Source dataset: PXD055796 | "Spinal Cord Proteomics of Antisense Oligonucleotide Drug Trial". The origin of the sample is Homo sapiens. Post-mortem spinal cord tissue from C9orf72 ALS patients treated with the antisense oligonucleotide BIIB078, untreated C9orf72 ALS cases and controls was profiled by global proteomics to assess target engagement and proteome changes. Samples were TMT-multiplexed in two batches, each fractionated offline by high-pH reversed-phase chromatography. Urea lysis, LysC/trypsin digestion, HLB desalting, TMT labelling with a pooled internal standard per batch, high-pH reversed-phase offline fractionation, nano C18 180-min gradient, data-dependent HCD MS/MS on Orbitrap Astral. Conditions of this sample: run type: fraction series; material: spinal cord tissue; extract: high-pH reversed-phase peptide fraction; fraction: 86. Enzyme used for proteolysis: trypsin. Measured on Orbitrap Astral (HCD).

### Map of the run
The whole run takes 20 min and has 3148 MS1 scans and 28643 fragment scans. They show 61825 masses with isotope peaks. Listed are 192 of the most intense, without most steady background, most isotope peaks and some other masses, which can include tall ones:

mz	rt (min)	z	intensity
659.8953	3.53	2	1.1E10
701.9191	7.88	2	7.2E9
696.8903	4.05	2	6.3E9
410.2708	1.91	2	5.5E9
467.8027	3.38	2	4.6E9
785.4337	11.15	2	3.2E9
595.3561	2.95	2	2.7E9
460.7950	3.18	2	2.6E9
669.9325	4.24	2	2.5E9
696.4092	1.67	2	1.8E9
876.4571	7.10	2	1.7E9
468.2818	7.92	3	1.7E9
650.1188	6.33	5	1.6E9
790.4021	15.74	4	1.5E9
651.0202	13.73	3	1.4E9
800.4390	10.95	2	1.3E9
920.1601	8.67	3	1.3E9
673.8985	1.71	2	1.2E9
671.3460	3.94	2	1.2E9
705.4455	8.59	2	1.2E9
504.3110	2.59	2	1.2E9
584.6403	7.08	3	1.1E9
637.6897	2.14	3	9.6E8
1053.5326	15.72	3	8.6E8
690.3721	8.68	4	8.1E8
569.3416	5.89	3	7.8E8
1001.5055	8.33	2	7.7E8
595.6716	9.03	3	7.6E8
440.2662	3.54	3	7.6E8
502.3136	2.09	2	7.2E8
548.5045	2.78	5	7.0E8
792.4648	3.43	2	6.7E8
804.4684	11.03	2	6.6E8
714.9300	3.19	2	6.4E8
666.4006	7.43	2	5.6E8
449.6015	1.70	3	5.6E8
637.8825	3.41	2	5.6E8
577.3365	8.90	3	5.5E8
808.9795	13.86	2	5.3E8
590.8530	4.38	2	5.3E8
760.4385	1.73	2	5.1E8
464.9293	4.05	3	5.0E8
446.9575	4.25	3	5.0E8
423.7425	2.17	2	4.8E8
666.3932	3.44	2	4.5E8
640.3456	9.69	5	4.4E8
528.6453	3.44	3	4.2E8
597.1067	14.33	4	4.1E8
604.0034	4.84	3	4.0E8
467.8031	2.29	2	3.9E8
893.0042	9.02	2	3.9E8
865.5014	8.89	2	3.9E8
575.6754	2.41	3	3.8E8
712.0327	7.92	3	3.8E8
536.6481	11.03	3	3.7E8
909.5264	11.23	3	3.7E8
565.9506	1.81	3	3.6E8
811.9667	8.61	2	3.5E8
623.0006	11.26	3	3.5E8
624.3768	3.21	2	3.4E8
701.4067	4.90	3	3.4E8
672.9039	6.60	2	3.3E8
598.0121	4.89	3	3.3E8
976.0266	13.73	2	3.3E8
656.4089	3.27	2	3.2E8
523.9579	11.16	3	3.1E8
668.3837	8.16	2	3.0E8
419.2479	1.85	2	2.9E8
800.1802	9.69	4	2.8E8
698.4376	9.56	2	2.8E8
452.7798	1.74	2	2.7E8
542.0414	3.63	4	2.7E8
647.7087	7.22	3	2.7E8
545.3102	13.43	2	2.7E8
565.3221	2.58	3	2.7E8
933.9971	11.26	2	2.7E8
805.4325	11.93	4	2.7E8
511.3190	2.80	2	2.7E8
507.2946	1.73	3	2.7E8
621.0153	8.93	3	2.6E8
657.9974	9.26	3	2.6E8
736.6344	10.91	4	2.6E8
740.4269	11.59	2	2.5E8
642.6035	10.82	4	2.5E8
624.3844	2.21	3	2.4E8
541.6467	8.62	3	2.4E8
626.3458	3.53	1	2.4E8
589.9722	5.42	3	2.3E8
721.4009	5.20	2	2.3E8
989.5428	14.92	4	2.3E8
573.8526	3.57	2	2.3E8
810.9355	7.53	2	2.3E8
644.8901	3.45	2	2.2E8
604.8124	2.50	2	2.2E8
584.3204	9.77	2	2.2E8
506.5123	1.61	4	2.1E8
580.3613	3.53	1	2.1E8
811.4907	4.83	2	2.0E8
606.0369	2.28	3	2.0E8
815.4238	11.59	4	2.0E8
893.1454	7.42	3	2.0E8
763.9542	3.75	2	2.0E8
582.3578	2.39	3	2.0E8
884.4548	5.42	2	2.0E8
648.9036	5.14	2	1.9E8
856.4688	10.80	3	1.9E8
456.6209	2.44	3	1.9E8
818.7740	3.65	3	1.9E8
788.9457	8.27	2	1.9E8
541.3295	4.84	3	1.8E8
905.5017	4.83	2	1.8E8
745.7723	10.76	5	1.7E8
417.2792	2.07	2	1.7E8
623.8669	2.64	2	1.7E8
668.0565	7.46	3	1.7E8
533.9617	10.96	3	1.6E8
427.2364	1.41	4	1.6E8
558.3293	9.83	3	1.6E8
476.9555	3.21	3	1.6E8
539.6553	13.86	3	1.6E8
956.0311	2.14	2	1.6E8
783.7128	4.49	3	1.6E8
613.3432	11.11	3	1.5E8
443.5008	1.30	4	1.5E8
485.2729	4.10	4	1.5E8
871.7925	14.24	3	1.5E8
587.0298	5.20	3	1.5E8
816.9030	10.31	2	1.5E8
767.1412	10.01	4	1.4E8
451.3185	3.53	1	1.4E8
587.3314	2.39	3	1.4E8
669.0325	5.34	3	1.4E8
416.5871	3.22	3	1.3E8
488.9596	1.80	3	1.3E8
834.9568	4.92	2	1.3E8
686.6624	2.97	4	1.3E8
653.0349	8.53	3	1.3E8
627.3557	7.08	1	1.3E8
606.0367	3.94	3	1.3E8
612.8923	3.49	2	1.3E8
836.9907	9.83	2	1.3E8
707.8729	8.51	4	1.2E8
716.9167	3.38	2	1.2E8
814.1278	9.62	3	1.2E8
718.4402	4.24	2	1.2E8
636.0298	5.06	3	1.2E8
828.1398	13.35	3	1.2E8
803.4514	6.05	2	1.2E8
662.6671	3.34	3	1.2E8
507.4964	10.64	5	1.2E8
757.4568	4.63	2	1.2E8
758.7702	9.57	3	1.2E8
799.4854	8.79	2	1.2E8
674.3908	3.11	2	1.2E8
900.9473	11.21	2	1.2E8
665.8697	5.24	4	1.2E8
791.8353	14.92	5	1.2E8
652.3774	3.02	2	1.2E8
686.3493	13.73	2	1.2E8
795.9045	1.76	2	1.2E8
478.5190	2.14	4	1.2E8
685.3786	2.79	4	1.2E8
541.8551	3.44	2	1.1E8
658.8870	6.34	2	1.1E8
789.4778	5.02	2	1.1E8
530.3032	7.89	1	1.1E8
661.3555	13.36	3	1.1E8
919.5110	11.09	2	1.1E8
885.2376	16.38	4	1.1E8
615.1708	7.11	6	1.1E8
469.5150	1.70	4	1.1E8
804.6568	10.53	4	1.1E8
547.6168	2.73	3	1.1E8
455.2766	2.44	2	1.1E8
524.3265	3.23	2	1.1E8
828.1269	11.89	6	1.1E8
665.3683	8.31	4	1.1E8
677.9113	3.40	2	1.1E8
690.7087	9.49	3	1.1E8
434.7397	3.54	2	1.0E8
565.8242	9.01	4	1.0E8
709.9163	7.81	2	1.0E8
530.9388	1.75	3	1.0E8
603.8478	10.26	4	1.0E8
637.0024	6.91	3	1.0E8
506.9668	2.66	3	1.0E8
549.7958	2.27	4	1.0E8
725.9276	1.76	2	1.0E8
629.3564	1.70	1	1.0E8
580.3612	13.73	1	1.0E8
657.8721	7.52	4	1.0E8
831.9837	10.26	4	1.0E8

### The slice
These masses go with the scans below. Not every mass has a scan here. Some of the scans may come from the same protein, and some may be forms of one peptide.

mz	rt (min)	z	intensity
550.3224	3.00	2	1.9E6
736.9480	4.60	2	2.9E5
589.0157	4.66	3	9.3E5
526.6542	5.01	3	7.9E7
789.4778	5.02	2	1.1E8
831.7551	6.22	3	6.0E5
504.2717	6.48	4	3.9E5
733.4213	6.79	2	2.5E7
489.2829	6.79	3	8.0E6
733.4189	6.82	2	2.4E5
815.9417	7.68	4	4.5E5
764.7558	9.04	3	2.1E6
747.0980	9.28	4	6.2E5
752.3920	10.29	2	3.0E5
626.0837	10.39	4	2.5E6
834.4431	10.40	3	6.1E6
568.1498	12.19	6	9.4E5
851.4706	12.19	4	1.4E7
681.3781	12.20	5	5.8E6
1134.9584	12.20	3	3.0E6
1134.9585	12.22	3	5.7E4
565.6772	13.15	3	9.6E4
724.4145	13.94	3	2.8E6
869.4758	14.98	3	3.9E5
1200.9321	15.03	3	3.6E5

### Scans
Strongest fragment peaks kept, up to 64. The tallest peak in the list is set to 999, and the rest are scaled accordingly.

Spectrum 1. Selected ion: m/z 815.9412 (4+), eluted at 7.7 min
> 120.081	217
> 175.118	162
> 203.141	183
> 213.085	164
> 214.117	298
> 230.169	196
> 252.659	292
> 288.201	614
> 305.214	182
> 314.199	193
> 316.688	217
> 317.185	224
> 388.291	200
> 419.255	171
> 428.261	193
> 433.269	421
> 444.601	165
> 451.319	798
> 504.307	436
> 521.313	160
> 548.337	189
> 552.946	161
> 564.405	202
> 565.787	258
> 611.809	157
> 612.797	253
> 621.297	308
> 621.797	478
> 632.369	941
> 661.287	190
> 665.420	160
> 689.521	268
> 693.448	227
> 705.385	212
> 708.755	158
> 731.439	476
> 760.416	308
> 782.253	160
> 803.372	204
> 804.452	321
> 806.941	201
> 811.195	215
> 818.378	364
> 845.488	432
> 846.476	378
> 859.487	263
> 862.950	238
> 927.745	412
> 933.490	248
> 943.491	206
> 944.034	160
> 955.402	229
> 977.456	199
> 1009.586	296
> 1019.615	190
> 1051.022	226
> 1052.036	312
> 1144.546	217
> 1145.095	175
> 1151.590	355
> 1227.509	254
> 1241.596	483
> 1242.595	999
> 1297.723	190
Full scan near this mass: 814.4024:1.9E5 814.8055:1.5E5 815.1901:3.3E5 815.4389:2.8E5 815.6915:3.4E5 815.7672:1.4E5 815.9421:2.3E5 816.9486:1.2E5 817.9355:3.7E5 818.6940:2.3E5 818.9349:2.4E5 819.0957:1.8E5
Candidates:
1. (+304.21)-QAQVNLTVVDK(+304.21)PDPPAGTPC(+57.02)ASDIR isolated at M+3 - 0.85
Protein: Myosin light chain kinase, smooth muscle (MYLK, Q15746)
Peak labels:
175.118 y1 +R
288.201 y2 +I
818.378 y7
1144.546 y11
1241.596 y12 +P
621.297 y12^2
943.491 y15^2 +K(+304.21)PD
433.269 b1 +(+304.21)-Q
504.307 b2 +A
632.369 b3 +Q
731.439 b4 +V
845.488 b5 +N
612.797 y12-NH3^2
760.416 DK(+304.21)PD internal
305.214 whole tag
621.797 y12^2 M+1
1242.595 y12 M+1

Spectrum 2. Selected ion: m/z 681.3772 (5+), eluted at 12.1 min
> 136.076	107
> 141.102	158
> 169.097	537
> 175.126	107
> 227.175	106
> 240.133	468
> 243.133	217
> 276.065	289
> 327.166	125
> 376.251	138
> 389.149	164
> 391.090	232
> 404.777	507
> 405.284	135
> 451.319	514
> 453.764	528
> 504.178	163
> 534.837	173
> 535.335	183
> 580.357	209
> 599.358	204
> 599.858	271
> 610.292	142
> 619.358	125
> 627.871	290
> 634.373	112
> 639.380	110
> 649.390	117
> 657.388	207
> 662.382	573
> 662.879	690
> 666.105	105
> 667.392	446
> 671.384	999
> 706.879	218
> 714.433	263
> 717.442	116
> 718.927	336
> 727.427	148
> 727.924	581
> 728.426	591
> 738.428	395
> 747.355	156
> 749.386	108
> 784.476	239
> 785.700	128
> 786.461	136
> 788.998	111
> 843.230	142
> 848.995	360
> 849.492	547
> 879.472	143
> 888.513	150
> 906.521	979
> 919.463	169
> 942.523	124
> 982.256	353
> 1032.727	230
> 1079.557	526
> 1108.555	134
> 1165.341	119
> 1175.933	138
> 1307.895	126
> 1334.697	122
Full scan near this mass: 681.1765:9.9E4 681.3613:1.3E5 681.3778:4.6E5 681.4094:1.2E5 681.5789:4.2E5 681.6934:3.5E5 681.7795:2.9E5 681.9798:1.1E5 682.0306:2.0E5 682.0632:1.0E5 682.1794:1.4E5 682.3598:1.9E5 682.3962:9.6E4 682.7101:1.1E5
Candidates:
1. (+304.21)-AK(+304.21)PYEGSILEADC(+57.02)DILIPAASEK(+304.21) - 0.99
Protein: Glutamate dehydrogenase 1, mitochondrial (GLUD1, P00367)
Peak labels:
451.319 y1 +K(+304.21)
580.357 y2 +E
667.392 y3 +S
738.428 y4 +A
906.521 y6 +PA
453.764 y6^2
376.251 b1 +(+304.21)-A
404.777 b2^2 +K(+304.21)
534.837 b4^2 +PY
599.358 b5^2 +E
627.871 b6^2 +G
671.384 b7^2 +S
727.924 b8^2 +I
784.476 b9^2 +L
848.995 b10^2 +E
1079.557 b14^2
649.390 y3-H2O
888.513 y6-H2O
619.358 b6-NH3^2
662.382 b7-H2O^2
662.879 b7-NH3^2
718.927 b8-H2O^2
141.102 PA-CO internal
169.097 PA internal
227.175 IL internal
240.133 PAA internal
243.133 LE internal
276.065 DC(+57.02) internal
327.166 PAAS internal
389.149 C(+57.02)DI internal
391.090 DC(+57.02)D internal
504.178 DC(+57.02)DI internal
136.076 immonium Y
535.335 b4^2 M+1
599.858 b5^2 M+1
728.426 b8^2 M+1
849.492 b10^2 M+1

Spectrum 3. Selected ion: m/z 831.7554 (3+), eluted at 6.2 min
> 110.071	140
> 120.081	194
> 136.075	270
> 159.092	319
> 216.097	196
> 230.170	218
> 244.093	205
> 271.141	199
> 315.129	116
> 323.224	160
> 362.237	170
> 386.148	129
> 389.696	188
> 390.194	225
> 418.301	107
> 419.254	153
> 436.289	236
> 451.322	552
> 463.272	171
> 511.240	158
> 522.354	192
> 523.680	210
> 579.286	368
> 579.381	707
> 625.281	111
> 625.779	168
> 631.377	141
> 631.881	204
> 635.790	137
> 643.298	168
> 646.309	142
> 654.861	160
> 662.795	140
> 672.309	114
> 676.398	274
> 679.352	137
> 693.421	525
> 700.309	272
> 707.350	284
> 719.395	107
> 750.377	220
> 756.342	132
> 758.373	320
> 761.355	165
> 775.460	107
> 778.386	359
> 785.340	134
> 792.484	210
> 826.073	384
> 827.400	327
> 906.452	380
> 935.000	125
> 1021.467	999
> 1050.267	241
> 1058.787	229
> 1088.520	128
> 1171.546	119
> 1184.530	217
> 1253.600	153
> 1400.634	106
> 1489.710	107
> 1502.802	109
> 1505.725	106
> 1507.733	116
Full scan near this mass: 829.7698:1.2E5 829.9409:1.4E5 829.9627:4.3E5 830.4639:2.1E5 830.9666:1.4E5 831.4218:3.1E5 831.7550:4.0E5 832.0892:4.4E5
Candidates:
1. (+304.21)-GGC(+57.02)QAQDYTGGMGIVNGAK(+304.21) isolated at M+1 - 0.99
Protein: Adipocyte enhancer-binding protein 1 (AEBP1, Q8IUX7)
Peak labels:
451.322 y1 +K(+304.21)
522.354 y2 +A
579.381 y3 +G
693.421 y4 +N
792.484 y5 +V
654.861 y11^2
362.237 b1 +(+304.21)-G
419.254 b2 +G
579.286 b3 +C(+57.02)
707.350 b4 +Q
778.386 b5 +A
906.452 b6 +Q
1021.467 b7 +D
1184.530 b8 +Y
676.398 y4-NH3
775.460 y5-NH3
761.355 b5-NH3
679.352 a4
216.097 TGG internal
244.093 QD internal
271.141 VNG internal
315.129 AQD internal
136.075 immonium Y

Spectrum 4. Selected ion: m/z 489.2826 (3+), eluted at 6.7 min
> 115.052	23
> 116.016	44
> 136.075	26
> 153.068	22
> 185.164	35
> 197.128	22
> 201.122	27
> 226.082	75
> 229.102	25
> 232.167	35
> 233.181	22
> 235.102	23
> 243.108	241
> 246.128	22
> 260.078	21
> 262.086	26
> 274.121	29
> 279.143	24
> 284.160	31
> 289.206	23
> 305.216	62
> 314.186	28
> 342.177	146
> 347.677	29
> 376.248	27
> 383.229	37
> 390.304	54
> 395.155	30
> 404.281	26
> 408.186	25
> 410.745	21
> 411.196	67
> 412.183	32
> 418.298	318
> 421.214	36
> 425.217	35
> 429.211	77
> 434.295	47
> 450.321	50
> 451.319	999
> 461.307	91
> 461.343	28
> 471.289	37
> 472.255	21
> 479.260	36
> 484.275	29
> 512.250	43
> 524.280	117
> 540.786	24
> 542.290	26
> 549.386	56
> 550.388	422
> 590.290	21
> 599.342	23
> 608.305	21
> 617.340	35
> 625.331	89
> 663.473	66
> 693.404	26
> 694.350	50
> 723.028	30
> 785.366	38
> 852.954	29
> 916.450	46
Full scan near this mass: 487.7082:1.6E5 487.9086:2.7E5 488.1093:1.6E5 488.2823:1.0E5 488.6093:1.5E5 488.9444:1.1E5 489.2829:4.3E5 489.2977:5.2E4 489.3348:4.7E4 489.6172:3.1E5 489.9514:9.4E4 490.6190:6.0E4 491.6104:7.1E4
Candidates:
1. NQVSLTC(+57.02)LVK(+304.21) - 0.99
Protein: Immunoglobulin gamma-1 heavy chain (P0DOX5) (or a close relative)
Peak labels:
451.319 y1 +K(+304.21)
550.388 y2 +V
663.473 y3 +L
243.108 b2 +NQ
342.177 b3 +V
429.211 b4 +S
542.290 b5 +L
916.450 b8 +TC(+57.02)L
434.295 y1-NH3
226.082 b2-NH3
411.196 b4-H2O
412.183 b4-NH3
524.280 b5-H2O
625.331 b6-H2O
785.366 b7-H2O
314.186 a3
201.122 SL internal
246.128 C(+57.02)L-CO internal
262.086 TC(+57.02) internal
274.121 C(+57.02)L internal
305.216 whole tag

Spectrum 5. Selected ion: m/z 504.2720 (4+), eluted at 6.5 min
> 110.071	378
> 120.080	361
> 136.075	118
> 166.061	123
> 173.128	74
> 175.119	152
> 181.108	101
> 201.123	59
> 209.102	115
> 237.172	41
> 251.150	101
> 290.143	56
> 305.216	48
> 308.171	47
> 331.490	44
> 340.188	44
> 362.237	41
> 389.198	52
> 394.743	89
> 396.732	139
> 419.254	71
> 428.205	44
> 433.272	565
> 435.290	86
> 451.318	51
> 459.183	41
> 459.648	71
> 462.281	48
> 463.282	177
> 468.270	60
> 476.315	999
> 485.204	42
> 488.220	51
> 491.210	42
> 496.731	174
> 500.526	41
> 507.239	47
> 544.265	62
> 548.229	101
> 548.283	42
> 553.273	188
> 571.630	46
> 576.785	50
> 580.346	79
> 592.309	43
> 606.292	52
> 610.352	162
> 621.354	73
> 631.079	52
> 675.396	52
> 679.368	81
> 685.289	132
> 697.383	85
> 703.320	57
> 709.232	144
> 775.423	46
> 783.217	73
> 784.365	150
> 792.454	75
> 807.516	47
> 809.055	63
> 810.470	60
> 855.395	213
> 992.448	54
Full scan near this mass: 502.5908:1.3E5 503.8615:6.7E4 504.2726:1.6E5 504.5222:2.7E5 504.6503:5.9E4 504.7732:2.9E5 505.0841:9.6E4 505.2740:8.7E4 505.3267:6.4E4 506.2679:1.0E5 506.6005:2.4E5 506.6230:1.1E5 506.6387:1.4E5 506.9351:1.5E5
Candidates:
1. (+304.21)-GTFSLVIHAVHEEDR - 0.99
Protein: Myosin light chain kinase, smooth muscle (MYLK, Q15746)
Peak labels:
175.119 y1 +R
290.143 y2 +D
548.229 y4 +EE
685.289 y5 +H
784.365 y6 +V
855.395 y7 +A
428.205 y7^2
992.448 y8 +H
496.731 y8^2
331.490 y8^3
553.273 y9^2 +I
362.237 b1 +(+304.21)-G
463.282 b2 +T
610.352 b3 +F
697.383 b4 +S
810.470 b5 +L
580.346 b8^2 +VIH
488.220 y8-NH3^2
544.265 y9-H2O^2
679.368 b4-H2O
792.454 b5-H2O
435.290 a2
173.128 SL-CO internal
181.108 HA-CO internal
201.123 SL internal
209.102 HA internal
251.150 IH internal
308.171 HAV internal
110.071 immonium H
120.080 immonium F
305.216 whole tag

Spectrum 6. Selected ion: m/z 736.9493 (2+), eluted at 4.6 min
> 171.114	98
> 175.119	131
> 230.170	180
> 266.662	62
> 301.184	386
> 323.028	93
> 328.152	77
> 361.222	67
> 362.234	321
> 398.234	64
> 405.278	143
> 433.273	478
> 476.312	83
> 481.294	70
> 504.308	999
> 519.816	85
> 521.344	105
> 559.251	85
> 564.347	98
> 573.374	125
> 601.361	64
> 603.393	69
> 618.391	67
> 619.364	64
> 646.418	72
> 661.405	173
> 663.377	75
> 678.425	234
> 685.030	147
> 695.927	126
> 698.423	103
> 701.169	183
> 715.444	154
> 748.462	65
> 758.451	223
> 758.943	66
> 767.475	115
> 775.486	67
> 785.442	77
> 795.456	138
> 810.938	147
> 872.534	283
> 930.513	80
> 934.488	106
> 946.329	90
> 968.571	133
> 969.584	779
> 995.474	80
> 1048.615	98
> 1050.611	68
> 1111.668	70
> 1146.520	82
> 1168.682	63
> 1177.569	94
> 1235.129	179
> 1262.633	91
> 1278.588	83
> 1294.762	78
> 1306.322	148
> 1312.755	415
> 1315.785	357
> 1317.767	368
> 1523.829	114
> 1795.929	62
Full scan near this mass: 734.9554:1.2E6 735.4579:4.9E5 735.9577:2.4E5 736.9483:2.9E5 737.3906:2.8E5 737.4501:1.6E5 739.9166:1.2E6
Candidates:
1. (+304.21)-GAAPPPPPPVIR - 0.99
Protein: WAS/WASL-interacting protein family member 2 (WIPF2, Q8TF74)
Peak labels:
175.119 y1 +R
678.425 y6
775.486 y7 +P
872.534 y8 +P
969.584 y9 +P
1111.668 y11 +AA
362.234 b1 +(+304.21)-G
433.273 b2 +A
504.308 b3 +A
601.361 b4 +P
698.423 b5 +P
795.456 b6 +P
564.347 y5-NH3
661.405 y6-NH3
758.451 y7-NH3
405.278 a2
476.312 a3
767.475 a6

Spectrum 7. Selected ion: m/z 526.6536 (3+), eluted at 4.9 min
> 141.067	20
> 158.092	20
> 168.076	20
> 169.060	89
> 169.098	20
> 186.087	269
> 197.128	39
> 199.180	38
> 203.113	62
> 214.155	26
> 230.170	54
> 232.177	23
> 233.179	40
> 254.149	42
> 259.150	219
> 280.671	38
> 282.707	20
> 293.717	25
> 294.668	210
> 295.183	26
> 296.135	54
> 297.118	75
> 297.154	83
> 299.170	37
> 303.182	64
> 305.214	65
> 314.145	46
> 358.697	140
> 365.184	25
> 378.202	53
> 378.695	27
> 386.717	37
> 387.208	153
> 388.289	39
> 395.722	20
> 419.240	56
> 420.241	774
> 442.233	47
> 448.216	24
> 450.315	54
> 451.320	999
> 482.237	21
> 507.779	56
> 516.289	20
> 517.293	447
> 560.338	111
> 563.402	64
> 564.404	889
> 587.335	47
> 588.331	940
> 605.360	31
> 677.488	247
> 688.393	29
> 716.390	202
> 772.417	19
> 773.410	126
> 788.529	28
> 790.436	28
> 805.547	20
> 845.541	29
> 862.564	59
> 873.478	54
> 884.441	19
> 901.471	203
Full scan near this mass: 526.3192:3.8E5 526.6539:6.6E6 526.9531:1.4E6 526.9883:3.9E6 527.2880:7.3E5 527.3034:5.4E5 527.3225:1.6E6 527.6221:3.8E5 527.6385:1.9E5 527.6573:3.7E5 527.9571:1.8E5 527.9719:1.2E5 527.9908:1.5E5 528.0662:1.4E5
Candidates:
1. (+304.21)-DPAQGQLLK(+304.21) - 0.99
Protein: Glycerol-3-phosphate dehydrogenase [NAD(+)], cytoplasmic (GPD1, P21695)
Peak labels:
451.320 y1 +K(+304.21)
564.404 y2 +L
282.707 y2^2
677.488 y3 +L
805.547 y4 +Q
862.564 y5 +G
420.241 b1 +(+304.21)-D
517.293 b2 +P
588.331 b3 +A
716.390 b4 +Q
773.410 b5 +G
901.471 b6 +Q
845.541 y5-NH3
884.441 b6-NH3
560.338 a3
688.393 a4
873.478 a6
158.092 QG-CO internal
169.098 PA internal
186.087 QG internal
297.154 PAQ internal
299.170 GQL internal
314.145 QGQ internal
482.237 PAQGQ internal
305.214 whole tag

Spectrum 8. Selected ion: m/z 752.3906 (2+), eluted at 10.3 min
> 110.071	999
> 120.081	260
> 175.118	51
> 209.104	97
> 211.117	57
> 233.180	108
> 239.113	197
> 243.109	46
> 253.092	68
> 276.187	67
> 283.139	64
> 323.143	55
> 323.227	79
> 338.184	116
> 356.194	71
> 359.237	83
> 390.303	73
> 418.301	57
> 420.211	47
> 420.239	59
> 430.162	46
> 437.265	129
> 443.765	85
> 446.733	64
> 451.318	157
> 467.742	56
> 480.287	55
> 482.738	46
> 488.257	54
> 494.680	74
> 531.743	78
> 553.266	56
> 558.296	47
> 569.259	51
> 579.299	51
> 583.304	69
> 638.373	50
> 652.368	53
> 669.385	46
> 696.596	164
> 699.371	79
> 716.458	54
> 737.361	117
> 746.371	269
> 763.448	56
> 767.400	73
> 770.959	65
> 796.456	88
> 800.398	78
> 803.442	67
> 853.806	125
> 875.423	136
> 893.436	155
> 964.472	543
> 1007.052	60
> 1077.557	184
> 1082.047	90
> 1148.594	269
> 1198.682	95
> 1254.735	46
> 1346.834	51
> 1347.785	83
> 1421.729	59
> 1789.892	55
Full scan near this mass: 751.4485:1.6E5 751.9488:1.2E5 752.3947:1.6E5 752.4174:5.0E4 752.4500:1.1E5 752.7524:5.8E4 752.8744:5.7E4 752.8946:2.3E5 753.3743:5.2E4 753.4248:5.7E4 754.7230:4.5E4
Candidates:
1. (+304.21)-DYYFALAHTV - 0.99
Protein: Glycogen phosphorylase, muscle form (PYGM, P11217) (or a close relative)
Peak labels:
356.194 y3 +HTV
420.239 b1 +(+304.21)-D
583.304 b2 +Y
746.371 b3 +Y
893.436 b4 +F
964.472 b5 +A
1077.557 b6 +L
1148.594 b7 +A
338.184 y3-H2O
875.423 b4-H2O
209.104 AH internal
211.117 HT-CO internal
239.113 HT internal
110.071 immonium H
120.081 immonium F

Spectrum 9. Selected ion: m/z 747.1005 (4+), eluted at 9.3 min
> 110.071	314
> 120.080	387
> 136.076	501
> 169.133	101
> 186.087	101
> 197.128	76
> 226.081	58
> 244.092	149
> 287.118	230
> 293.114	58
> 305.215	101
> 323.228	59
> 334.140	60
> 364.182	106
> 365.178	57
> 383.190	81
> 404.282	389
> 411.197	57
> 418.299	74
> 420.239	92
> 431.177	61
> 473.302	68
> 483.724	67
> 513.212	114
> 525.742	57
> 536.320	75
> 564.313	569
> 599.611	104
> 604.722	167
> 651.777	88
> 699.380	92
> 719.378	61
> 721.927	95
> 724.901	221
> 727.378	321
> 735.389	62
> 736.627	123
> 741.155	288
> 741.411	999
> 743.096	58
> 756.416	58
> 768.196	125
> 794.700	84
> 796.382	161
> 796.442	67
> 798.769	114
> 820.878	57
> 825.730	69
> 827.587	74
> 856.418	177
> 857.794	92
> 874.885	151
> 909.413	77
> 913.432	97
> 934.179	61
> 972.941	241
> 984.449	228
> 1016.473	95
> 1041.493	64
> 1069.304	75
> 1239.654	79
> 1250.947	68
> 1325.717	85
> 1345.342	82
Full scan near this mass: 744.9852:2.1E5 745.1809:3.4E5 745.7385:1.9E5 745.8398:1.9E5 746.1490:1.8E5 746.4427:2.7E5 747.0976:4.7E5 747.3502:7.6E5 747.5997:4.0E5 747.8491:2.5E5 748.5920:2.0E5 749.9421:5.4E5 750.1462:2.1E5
Candidates:
1. (+304.21)-VC(+57.02)YEGQPVGEFIHC(+57.02)LQNHPEHM - 0.90
Protein: Glycerol-3-phosphate dehydrogenase [NAD(+)], cytoplasmic (GPD1, P21695)
Peak labels:
287.118 y2 +HM
513.212 y4 +PE
651.777 y10^2
874.885 y14^2
972.941 y16^2 +PV
404.282 b1 +(+304.21)-V
564.313 b2 +C(+57.02)
727.378 b3 +Y
856.418 b4 +E
913.432 b5 +G
1041.493 b6 +Q
536.320 a2
699.380 a3
169.133 PV-CO internal
186.087 GQ internal
197.128 PV internal
293.114 YE internal
334.140 GEF internal
383.190 PVGE internal
110.071 immonium H
120.080 immonium F
136.076 immonium Y
305.215 whole tag

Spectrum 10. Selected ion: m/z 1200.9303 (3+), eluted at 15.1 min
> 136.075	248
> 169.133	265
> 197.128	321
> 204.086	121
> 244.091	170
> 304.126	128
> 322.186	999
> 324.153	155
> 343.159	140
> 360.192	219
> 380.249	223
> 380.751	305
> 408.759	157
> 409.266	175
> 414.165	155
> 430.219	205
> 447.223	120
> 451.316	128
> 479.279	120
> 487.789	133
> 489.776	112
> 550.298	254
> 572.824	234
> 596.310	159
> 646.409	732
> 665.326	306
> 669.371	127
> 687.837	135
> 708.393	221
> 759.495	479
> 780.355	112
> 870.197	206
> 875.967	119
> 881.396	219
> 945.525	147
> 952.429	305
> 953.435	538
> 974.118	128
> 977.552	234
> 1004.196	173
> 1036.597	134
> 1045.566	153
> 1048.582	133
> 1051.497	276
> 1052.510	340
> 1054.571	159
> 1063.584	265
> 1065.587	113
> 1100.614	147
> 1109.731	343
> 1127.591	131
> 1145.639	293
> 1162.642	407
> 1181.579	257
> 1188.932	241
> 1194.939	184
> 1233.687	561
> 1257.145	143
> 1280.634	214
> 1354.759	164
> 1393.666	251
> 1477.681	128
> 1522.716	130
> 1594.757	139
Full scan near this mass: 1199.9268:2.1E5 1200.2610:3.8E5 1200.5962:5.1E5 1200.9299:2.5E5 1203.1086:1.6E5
Candidates:
1. (+304.21)-LEVLGC(+57.02)SVAPVYSYYAQNEVVATDDLDFR isolated at M+3 - 0.90
Protein: Adipocyte enhancer-binding protein 1 (AEBP1, Q8IUX7)
Peak labels:
322.186 y2 +FR
550.298 y4 +LD
665.326 y5 +D
780.355 y6 +D
881.396 y7 +T
952.429 y8 +A
1051.497 y9 +V
1393.666 y12 +NEV
646.409 b3 +(+304.21)-LEV
759.495 b4 +L
1063.584 b7 +GC(+57.02)S
1162.642 b8 +V
1233.687 b9 +A
1045.566 b7-H2O
343.159 NEV internal
360.192 PVY internal
414.165 YSY internal
447.223 PVYS internal
136.075 immonium Y
953.435 y8 M+1

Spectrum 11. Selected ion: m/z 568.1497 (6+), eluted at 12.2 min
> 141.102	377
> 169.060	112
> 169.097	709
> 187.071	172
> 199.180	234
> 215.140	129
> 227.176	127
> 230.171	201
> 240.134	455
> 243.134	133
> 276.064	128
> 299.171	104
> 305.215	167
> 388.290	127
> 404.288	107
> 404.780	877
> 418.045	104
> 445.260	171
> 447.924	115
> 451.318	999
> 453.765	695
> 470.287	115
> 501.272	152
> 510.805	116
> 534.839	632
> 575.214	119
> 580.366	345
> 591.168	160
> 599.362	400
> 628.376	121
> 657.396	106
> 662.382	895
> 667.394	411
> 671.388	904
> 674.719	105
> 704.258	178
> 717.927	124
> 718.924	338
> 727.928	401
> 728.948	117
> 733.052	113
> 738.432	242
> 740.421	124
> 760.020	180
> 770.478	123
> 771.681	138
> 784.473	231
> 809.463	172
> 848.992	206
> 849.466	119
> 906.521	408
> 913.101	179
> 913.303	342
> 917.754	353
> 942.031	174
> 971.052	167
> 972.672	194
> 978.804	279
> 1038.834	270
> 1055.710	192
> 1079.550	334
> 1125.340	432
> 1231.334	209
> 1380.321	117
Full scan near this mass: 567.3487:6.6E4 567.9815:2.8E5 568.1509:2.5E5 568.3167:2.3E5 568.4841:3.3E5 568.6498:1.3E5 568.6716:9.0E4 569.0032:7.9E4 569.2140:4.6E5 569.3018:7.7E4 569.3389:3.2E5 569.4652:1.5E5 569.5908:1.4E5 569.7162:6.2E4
Candidates:
1. (+304.21)-AK(+304.21)PYEGSILEADC(+57.02)DILIPAASEK(+304.21) isolated at M+1 - 0.99
Protein: Glutamate dehydrogenase 1, mitochondrial (GLUD1, P00367)
Peak labels:
451.318 y1 +K(+304.21)
580.366 y2 +E
667.394 y3 +S
738.432 y4 +A
809.463 y5 +A
906.521 y6 +P
453.765 y6^2
404.780 b2^2 +(+304.21)-AK(+304.21)
534.839 b4^2 +PY
599.362 b5^2 +E
671.388 b7^2 +GS
727.928 b8^2 +I
784.473 b9^2 +L
848.992 b10^2 +E
942.031 b12^2 +AD
1079.550 b14^2 +C(+57.02)D
662.382 b7-H2O^2
718.924 b8-H2O^2
141.102 PA-CO internal
169.060 EG-H2O internal
169.097 PA internal
187.071 EG internal
199.180 IL-CO internal
215.140 LE-CO internal
227.176 IL internal
240.134 PAA internal
243.134 LE internal
276.064 DC(+57.02) internal
305.215 whole tag

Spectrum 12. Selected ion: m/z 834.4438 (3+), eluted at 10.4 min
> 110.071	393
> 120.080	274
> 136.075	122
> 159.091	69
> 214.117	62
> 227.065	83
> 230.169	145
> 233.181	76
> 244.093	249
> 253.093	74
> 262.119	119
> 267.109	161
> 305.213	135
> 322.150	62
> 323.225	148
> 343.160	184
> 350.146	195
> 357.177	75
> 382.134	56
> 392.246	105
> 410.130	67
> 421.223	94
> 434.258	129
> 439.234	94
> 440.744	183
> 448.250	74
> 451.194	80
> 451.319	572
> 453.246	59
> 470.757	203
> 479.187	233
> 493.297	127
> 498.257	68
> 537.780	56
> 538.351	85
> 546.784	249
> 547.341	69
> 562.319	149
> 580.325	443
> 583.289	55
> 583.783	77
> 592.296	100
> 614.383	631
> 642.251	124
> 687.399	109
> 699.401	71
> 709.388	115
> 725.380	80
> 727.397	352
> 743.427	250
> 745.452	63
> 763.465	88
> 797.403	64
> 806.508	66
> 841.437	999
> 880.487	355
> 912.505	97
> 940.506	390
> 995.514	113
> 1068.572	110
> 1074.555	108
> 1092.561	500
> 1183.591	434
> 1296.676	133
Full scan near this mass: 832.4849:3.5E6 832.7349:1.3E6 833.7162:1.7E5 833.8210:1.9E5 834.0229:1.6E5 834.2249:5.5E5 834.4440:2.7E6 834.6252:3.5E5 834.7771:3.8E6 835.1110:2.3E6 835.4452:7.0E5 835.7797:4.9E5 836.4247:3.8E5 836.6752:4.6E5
Candidates:
1. (+304.21)-STSFNVQDLLPDHEYK(+304.21) - 0.99
Protein: Myosin light chain kinase, smooth muscle (MYLK, Q15746)
Peak labels:
451.319 y1 +K(+304.21)
614.383 y2 +Y
743.427 y3 +E
880.487 y4 +H
440.744 y4^2
995.514 y5 +D
498.257 y5^2
1092.561 y6 +P
546.784 y6^2
392.246 b1 +(+304.21)-S
493.297 b2 +T
580.325 b3 +S
727.397 b4 +F
841.437 b5 +N
940.506 b6 +V
1068.572 b7 +Q
1183.591 b8 +D
1296.676 b9 +L
1074.555 y6-H2O
537.780 y6-H2O^2
562.319 b3-H2O
709.388 b4-H2O
699.401 a4
912.505 a6
214.117 NV internal
244.093 QD internal
253.093 DH internal
262.119 FN internal
267.109 HE internal
343.160 VQD internal
350.146 PDH internal
357.177 QDL internal
382.134 DHE internal
479.187 PDHE internal
642.251 PDHEY internal
110.071 immonium H
120.080 immonium F
136.075 immonium Y
305.213 whole tag

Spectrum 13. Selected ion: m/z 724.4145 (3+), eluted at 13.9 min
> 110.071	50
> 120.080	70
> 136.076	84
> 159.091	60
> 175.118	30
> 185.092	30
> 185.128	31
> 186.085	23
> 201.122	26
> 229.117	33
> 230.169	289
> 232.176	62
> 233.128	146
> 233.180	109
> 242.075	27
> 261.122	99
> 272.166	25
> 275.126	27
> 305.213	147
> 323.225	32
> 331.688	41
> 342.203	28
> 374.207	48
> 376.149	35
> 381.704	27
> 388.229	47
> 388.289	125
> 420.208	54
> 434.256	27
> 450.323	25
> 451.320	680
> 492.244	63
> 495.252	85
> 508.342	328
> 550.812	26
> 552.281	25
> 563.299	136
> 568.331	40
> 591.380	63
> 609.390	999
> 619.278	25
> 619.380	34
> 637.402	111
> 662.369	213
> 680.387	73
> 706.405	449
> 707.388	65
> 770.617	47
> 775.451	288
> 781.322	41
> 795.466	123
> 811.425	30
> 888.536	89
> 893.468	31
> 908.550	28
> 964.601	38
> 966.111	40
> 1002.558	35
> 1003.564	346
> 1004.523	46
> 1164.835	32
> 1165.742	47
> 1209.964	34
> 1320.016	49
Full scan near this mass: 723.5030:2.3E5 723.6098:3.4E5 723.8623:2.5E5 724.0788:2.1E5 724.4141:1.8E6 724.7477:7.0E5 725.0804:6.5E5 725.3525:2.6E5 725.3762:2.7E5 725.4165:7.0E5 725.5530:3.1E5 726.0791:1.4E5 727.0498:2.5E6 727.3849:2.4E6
Candidates:
1. (+304.21)-EEVLLDPYIASWK(+304.21) - 0.99
Protein: Ceramide-1-phosphate transfer protein (CPTP, Q5TA50)
Peak labels:
451.320 y1 +K(+304.21)
637.402 y2 +W
795.466 y4 +AS
908.550 y5 +I
434.256 b1 +(+304.21)-E
563.299 b2 +E
662.369 b3 +V
775.451 b4 +L
888.536 b5 +L
1003.564 b6 +D
342.203 EVL internal
374.207 PYI internal
376.149 DPY internal
136.076 immonium Y
159.091 immonium W
305.213 whole tag

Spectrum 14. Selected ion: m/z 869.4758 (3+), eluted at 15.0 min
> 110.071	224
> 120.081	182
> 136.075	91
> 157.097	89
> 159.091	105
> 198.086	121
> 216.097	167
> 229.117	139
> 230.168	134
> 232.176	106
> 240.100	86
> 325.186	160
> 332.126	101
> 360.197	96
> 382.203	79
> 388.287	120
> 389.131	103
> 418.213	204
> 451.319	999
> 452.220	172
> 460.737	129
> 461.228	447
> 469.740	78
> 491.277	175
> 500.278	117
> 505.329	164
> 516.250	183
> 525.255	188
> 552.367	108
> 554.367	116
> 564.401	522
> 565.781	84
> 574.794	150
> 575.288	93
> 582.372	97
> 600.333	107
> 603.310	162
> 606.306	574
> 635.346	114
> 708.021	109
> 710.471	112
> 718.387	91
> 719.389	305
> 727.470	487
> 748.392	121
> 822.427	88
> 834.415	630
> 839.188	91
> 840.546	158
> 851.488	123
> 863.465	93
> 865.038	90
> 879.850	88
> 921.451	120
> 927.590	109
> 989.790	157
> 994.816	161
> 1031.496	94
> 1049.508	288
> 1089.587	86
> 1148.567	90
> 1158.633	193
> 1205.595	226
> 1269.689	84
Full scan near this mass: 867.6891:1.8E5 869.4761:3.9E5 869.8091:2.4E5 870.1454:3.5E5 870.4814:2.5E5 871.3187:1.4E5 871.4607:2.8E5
Candidates:
1. (+304.21)-GEDLDSQVGVIDFSLYLK(+304.21) - 0.99
Protein: RUN and FYVE domain-containing protein 1 (RUFY1, Q96T51)
Peak labels:
451.319 y1 +K(+304.21)
564.401 y2 +L
727.470 y3 +Y
840.546 y4 +L
927.590 y5 +S
491.277 b2 +(+304.21)-GE
606.306 b3 +D
719.389 b4 +L
834.415 b5 +D
921.451 b6 +S
1049.508 b7 +Q
1148.567 b8 +V
1205.595 b9 +G
1031.496 b7-H2O
863.465 prec-H2O^3
157.097 VG internal
198.086 SQ-H2O internal
216.097 SQ internal
229.117 DL internal
120.081 immonium F
136.075 immonium Y

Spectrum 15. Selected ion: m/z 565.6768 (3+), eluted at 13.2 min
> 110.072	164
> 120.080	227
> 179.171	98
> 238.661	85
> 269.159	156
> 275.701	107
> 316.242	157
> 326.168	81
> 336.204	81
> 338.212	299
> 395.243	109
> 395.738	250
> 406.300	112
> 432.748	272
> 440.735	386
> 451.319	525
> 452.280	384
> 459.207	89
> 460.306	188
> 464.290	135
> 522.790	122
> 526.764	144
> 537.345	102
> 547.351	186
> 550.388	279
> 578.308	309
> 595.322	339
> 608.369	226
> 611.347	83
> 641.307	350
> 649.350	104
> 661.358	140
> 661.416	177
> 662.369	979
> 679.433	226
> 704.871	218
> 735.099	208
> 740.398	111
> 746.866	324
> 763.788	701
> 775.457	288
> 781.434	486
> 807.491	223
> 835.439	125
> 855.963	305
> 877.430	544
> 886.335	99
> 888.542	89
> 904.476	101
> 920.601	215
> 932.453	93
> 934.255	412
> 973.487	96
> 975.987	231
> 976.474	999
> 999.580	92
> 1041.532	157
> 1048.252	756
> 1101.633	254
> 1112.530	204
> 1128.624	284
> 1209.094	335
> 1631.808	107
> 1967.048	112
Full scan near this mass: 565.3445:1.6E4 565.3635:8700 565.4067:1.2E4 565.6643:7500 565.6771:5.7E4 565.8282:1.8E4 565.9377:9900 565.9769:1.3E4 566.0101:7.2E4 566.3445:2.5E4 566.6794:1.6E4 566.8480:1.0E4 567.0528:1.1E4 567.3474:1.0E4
Candidates:
1. (+304.21)-LEDILQEVK(+304.21) - 0.99
Protein: Isoform 3 of Kinesin-like protein KIF1B (KIF1B, O60333-3)
Peak labels:
451.319 y1 +K(+304.21)
550.388 y2 +V
275.701 y2^2
679.433 y3 +E
807.491 y4 +Q
547.351 b2 +(+304.21)-LE
662.369 b3 +D
775.457 b4 +I
888.542 b5 +L
661.416 y3-H2O
395.243 y4-H2O^2
395.738 y4-NH3^2
452.280 y5-NH3^2
999.580 b6-NH3
1128.624 b7-NH3

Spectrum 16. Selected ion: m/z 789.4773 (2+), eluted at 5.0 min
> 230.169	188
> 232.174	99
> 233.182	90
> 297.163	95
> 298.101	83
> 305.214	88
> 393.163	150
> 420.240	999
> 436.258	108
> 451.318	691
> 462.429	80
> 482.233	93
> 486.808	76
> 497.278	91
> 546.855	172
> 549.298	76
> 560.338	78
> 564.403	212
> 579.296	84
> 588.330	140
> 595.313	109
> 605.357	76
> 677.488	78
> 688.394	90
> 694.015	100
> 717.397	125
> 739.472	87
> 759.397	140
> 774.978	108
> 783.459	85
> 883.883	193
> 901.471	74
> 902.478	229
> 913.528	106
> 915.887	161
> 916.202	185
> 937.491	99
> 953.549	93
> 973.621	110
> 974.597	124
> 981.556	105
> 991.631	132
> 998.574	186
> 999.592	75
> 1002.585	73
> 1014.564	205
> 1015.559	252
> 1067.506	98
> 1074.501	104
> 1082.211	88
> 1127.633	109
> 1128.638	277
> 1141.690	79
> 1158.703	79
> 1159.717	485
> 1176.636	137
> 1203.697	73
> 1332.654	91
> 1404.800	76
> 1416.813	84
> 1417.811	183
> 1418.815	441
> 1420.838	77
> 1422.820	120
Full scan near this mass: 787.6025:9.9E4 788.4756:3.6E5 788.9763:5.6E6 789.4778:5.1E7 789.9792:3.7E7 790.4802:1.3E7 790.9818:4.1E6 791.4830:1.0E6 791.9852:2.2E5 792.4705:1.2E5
Same neutral mass as scan 7, at another charge and at about the same time. The peaks in common include scan 7's b1, b3, b6, y1, y2 and y3.
Candidates:
1. (+304.21)-DPAQGQLLK(+304.21) - 0.95
Protein: Glycerol-3-phosphate dehydrogenase [NAD(+)], cytoplasmic (GPD1, P21695)
Peak labels:
451.318 y1 +K(+304.21)
564.403 y2 +L
677.488 y3 +L
1158.703 y8
420.240 b1 +(+304.21)-D
588.330 b3 +PA
901.471 b6 +QGQ
1014.564 b7 +L
1127.633 b8 +L
1141.690 y8-NH3
560.338 a3
482.233 PAQGQ internal
305.214 whole tag
1015.559 b7 M+1

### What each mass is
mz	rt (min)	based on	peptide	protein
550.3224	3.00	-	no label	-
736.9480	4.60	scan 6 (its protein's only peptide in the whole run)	(+304.21)-GAAPPPPPPVIR	WIPF2 (rests on one peptide)
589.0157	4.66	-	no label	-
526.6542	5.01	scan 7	(+304.21)-DPAQGQLLK(+304.21)	GPD1
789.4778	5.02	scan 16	(+304.21)-DPAQGQLLK(+304.21)	GPD1
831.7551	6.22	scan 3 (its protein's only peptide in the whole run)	(+304.21)-GGC(+57.02)QAQDYTGGMGIVNGAK(+304.21) isolated at M+1	AEBP1 (rests on one peptide)
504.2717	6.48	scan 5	(+304.21)-GTFSLVIHAVHEEDR	MYLK
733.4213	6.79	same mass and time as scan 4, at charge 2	NQVSLTC(+57.02)LVK(+304.21)	Immunoglobulin gamma-1 heavy chain (P0DOX5) (or a close relative)
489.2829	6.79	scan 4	NQVSLTC(+57.02)LVK(+304.21)	Immunoglobulin gamma-1 heavy chain (P0DOX5) (or a close relative)
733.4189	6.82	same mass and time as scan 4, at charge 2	NQVSLTC(+57.02)LVK(+304.21)	Immunoglobulin gamma-1 heavy chain (P0DOX5) (or a close relative)
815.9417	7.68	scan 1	(+304.21)-QAQVNLTVVDK(+304.21)PDPPAGTPC(+57.02)ASDIR isolated at M+3	MYLK
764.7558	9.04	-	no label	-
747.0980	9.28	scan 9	(+304.21)-VC(+57.02)YEGQPVGEFIHC(+57.02)LQNHPEHM	GPD1
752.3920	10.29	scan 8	(+304.21)-DYYFALAHTV	PYGM (or a close relative)
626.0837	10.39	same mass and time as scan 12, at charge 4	(+304.21)-STSFNVQDLLPDHEYK(+304.21)	MYLK
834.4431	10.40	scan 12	(+304.21)-STSFNVQDLLPDHEYK(+304.21)	MYLK
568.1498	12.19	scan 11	(+304.21)-AK(+304.21)PYEGSILEADC(+57.02)DILIPAASEK(+304.21) isolated at M+1	GLUD1
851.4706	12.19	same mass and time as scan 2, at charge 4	(+304.21)-AK(+304.21)PYEGSILEADC(+57.02)DILIPAASEK(+304.21)	GLUD1
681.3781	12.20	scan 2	(+304.21)-AK(+304.21)PYEGSILEADC(+57.02)DILIPAASEK(+304.21)	GLUD1
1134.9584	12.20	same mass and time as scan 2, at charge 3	(+304.21)-AK(+304.21)PYEGSILEADC(+57.02)DILIPAASEK(+304.21)	GLUD1
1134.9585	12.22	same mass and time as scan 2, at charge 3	(+304.21)-AK(+304.21)PYEGSILEADC(+57.02)DILIPAASEK(+304.21)	GLUD1
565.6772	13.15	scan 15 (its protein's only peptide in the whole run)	(+304.21)-LEDILQEVK(+304.21)	KIF1B (rests on one peptide)
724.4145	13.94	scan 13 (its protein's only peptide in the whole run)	(+304.21)-EEVLLDPYIASWK(+304.21)	CPTP (rests on one peptide)
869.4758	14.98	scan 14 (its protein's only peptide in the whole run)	(+304.21)-GEDLDSQVGVIDFSLYLK(+304.21)	RUFY1 (rests on one peptide)
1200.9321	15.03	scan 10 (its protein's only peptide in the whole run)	(+304.21)-LEVLGC(+57.02)SVAPVYSYYAQNEVVATDDLDFR isolated at M+3	AEBP1 (rests on one peptide)

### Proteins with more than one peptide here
- Scans 1, 5 and 12: 3 peptides of Myosin light chain kinase, smooth muscle (MYLK, Q15746). These scans cover residues 87-101, 1320-1344 and 1386-1401 of its 1914 residues.
- Scans 3 and 10: 2 peptides of Adipocyte enhancer-binding protein 1 (AEBP1, Q8IUX7). These scans cover residues 535-563 and 832-850 of its 1158 residues.
- Scans 7, 9 and 16: 2 peptides of Glycerol-3-phosphate dehydrogenase [NAD(+)], cytoplasmic (GPD1, P21695). These scans cover residues 170-178 and 328-349 of its 349 residues.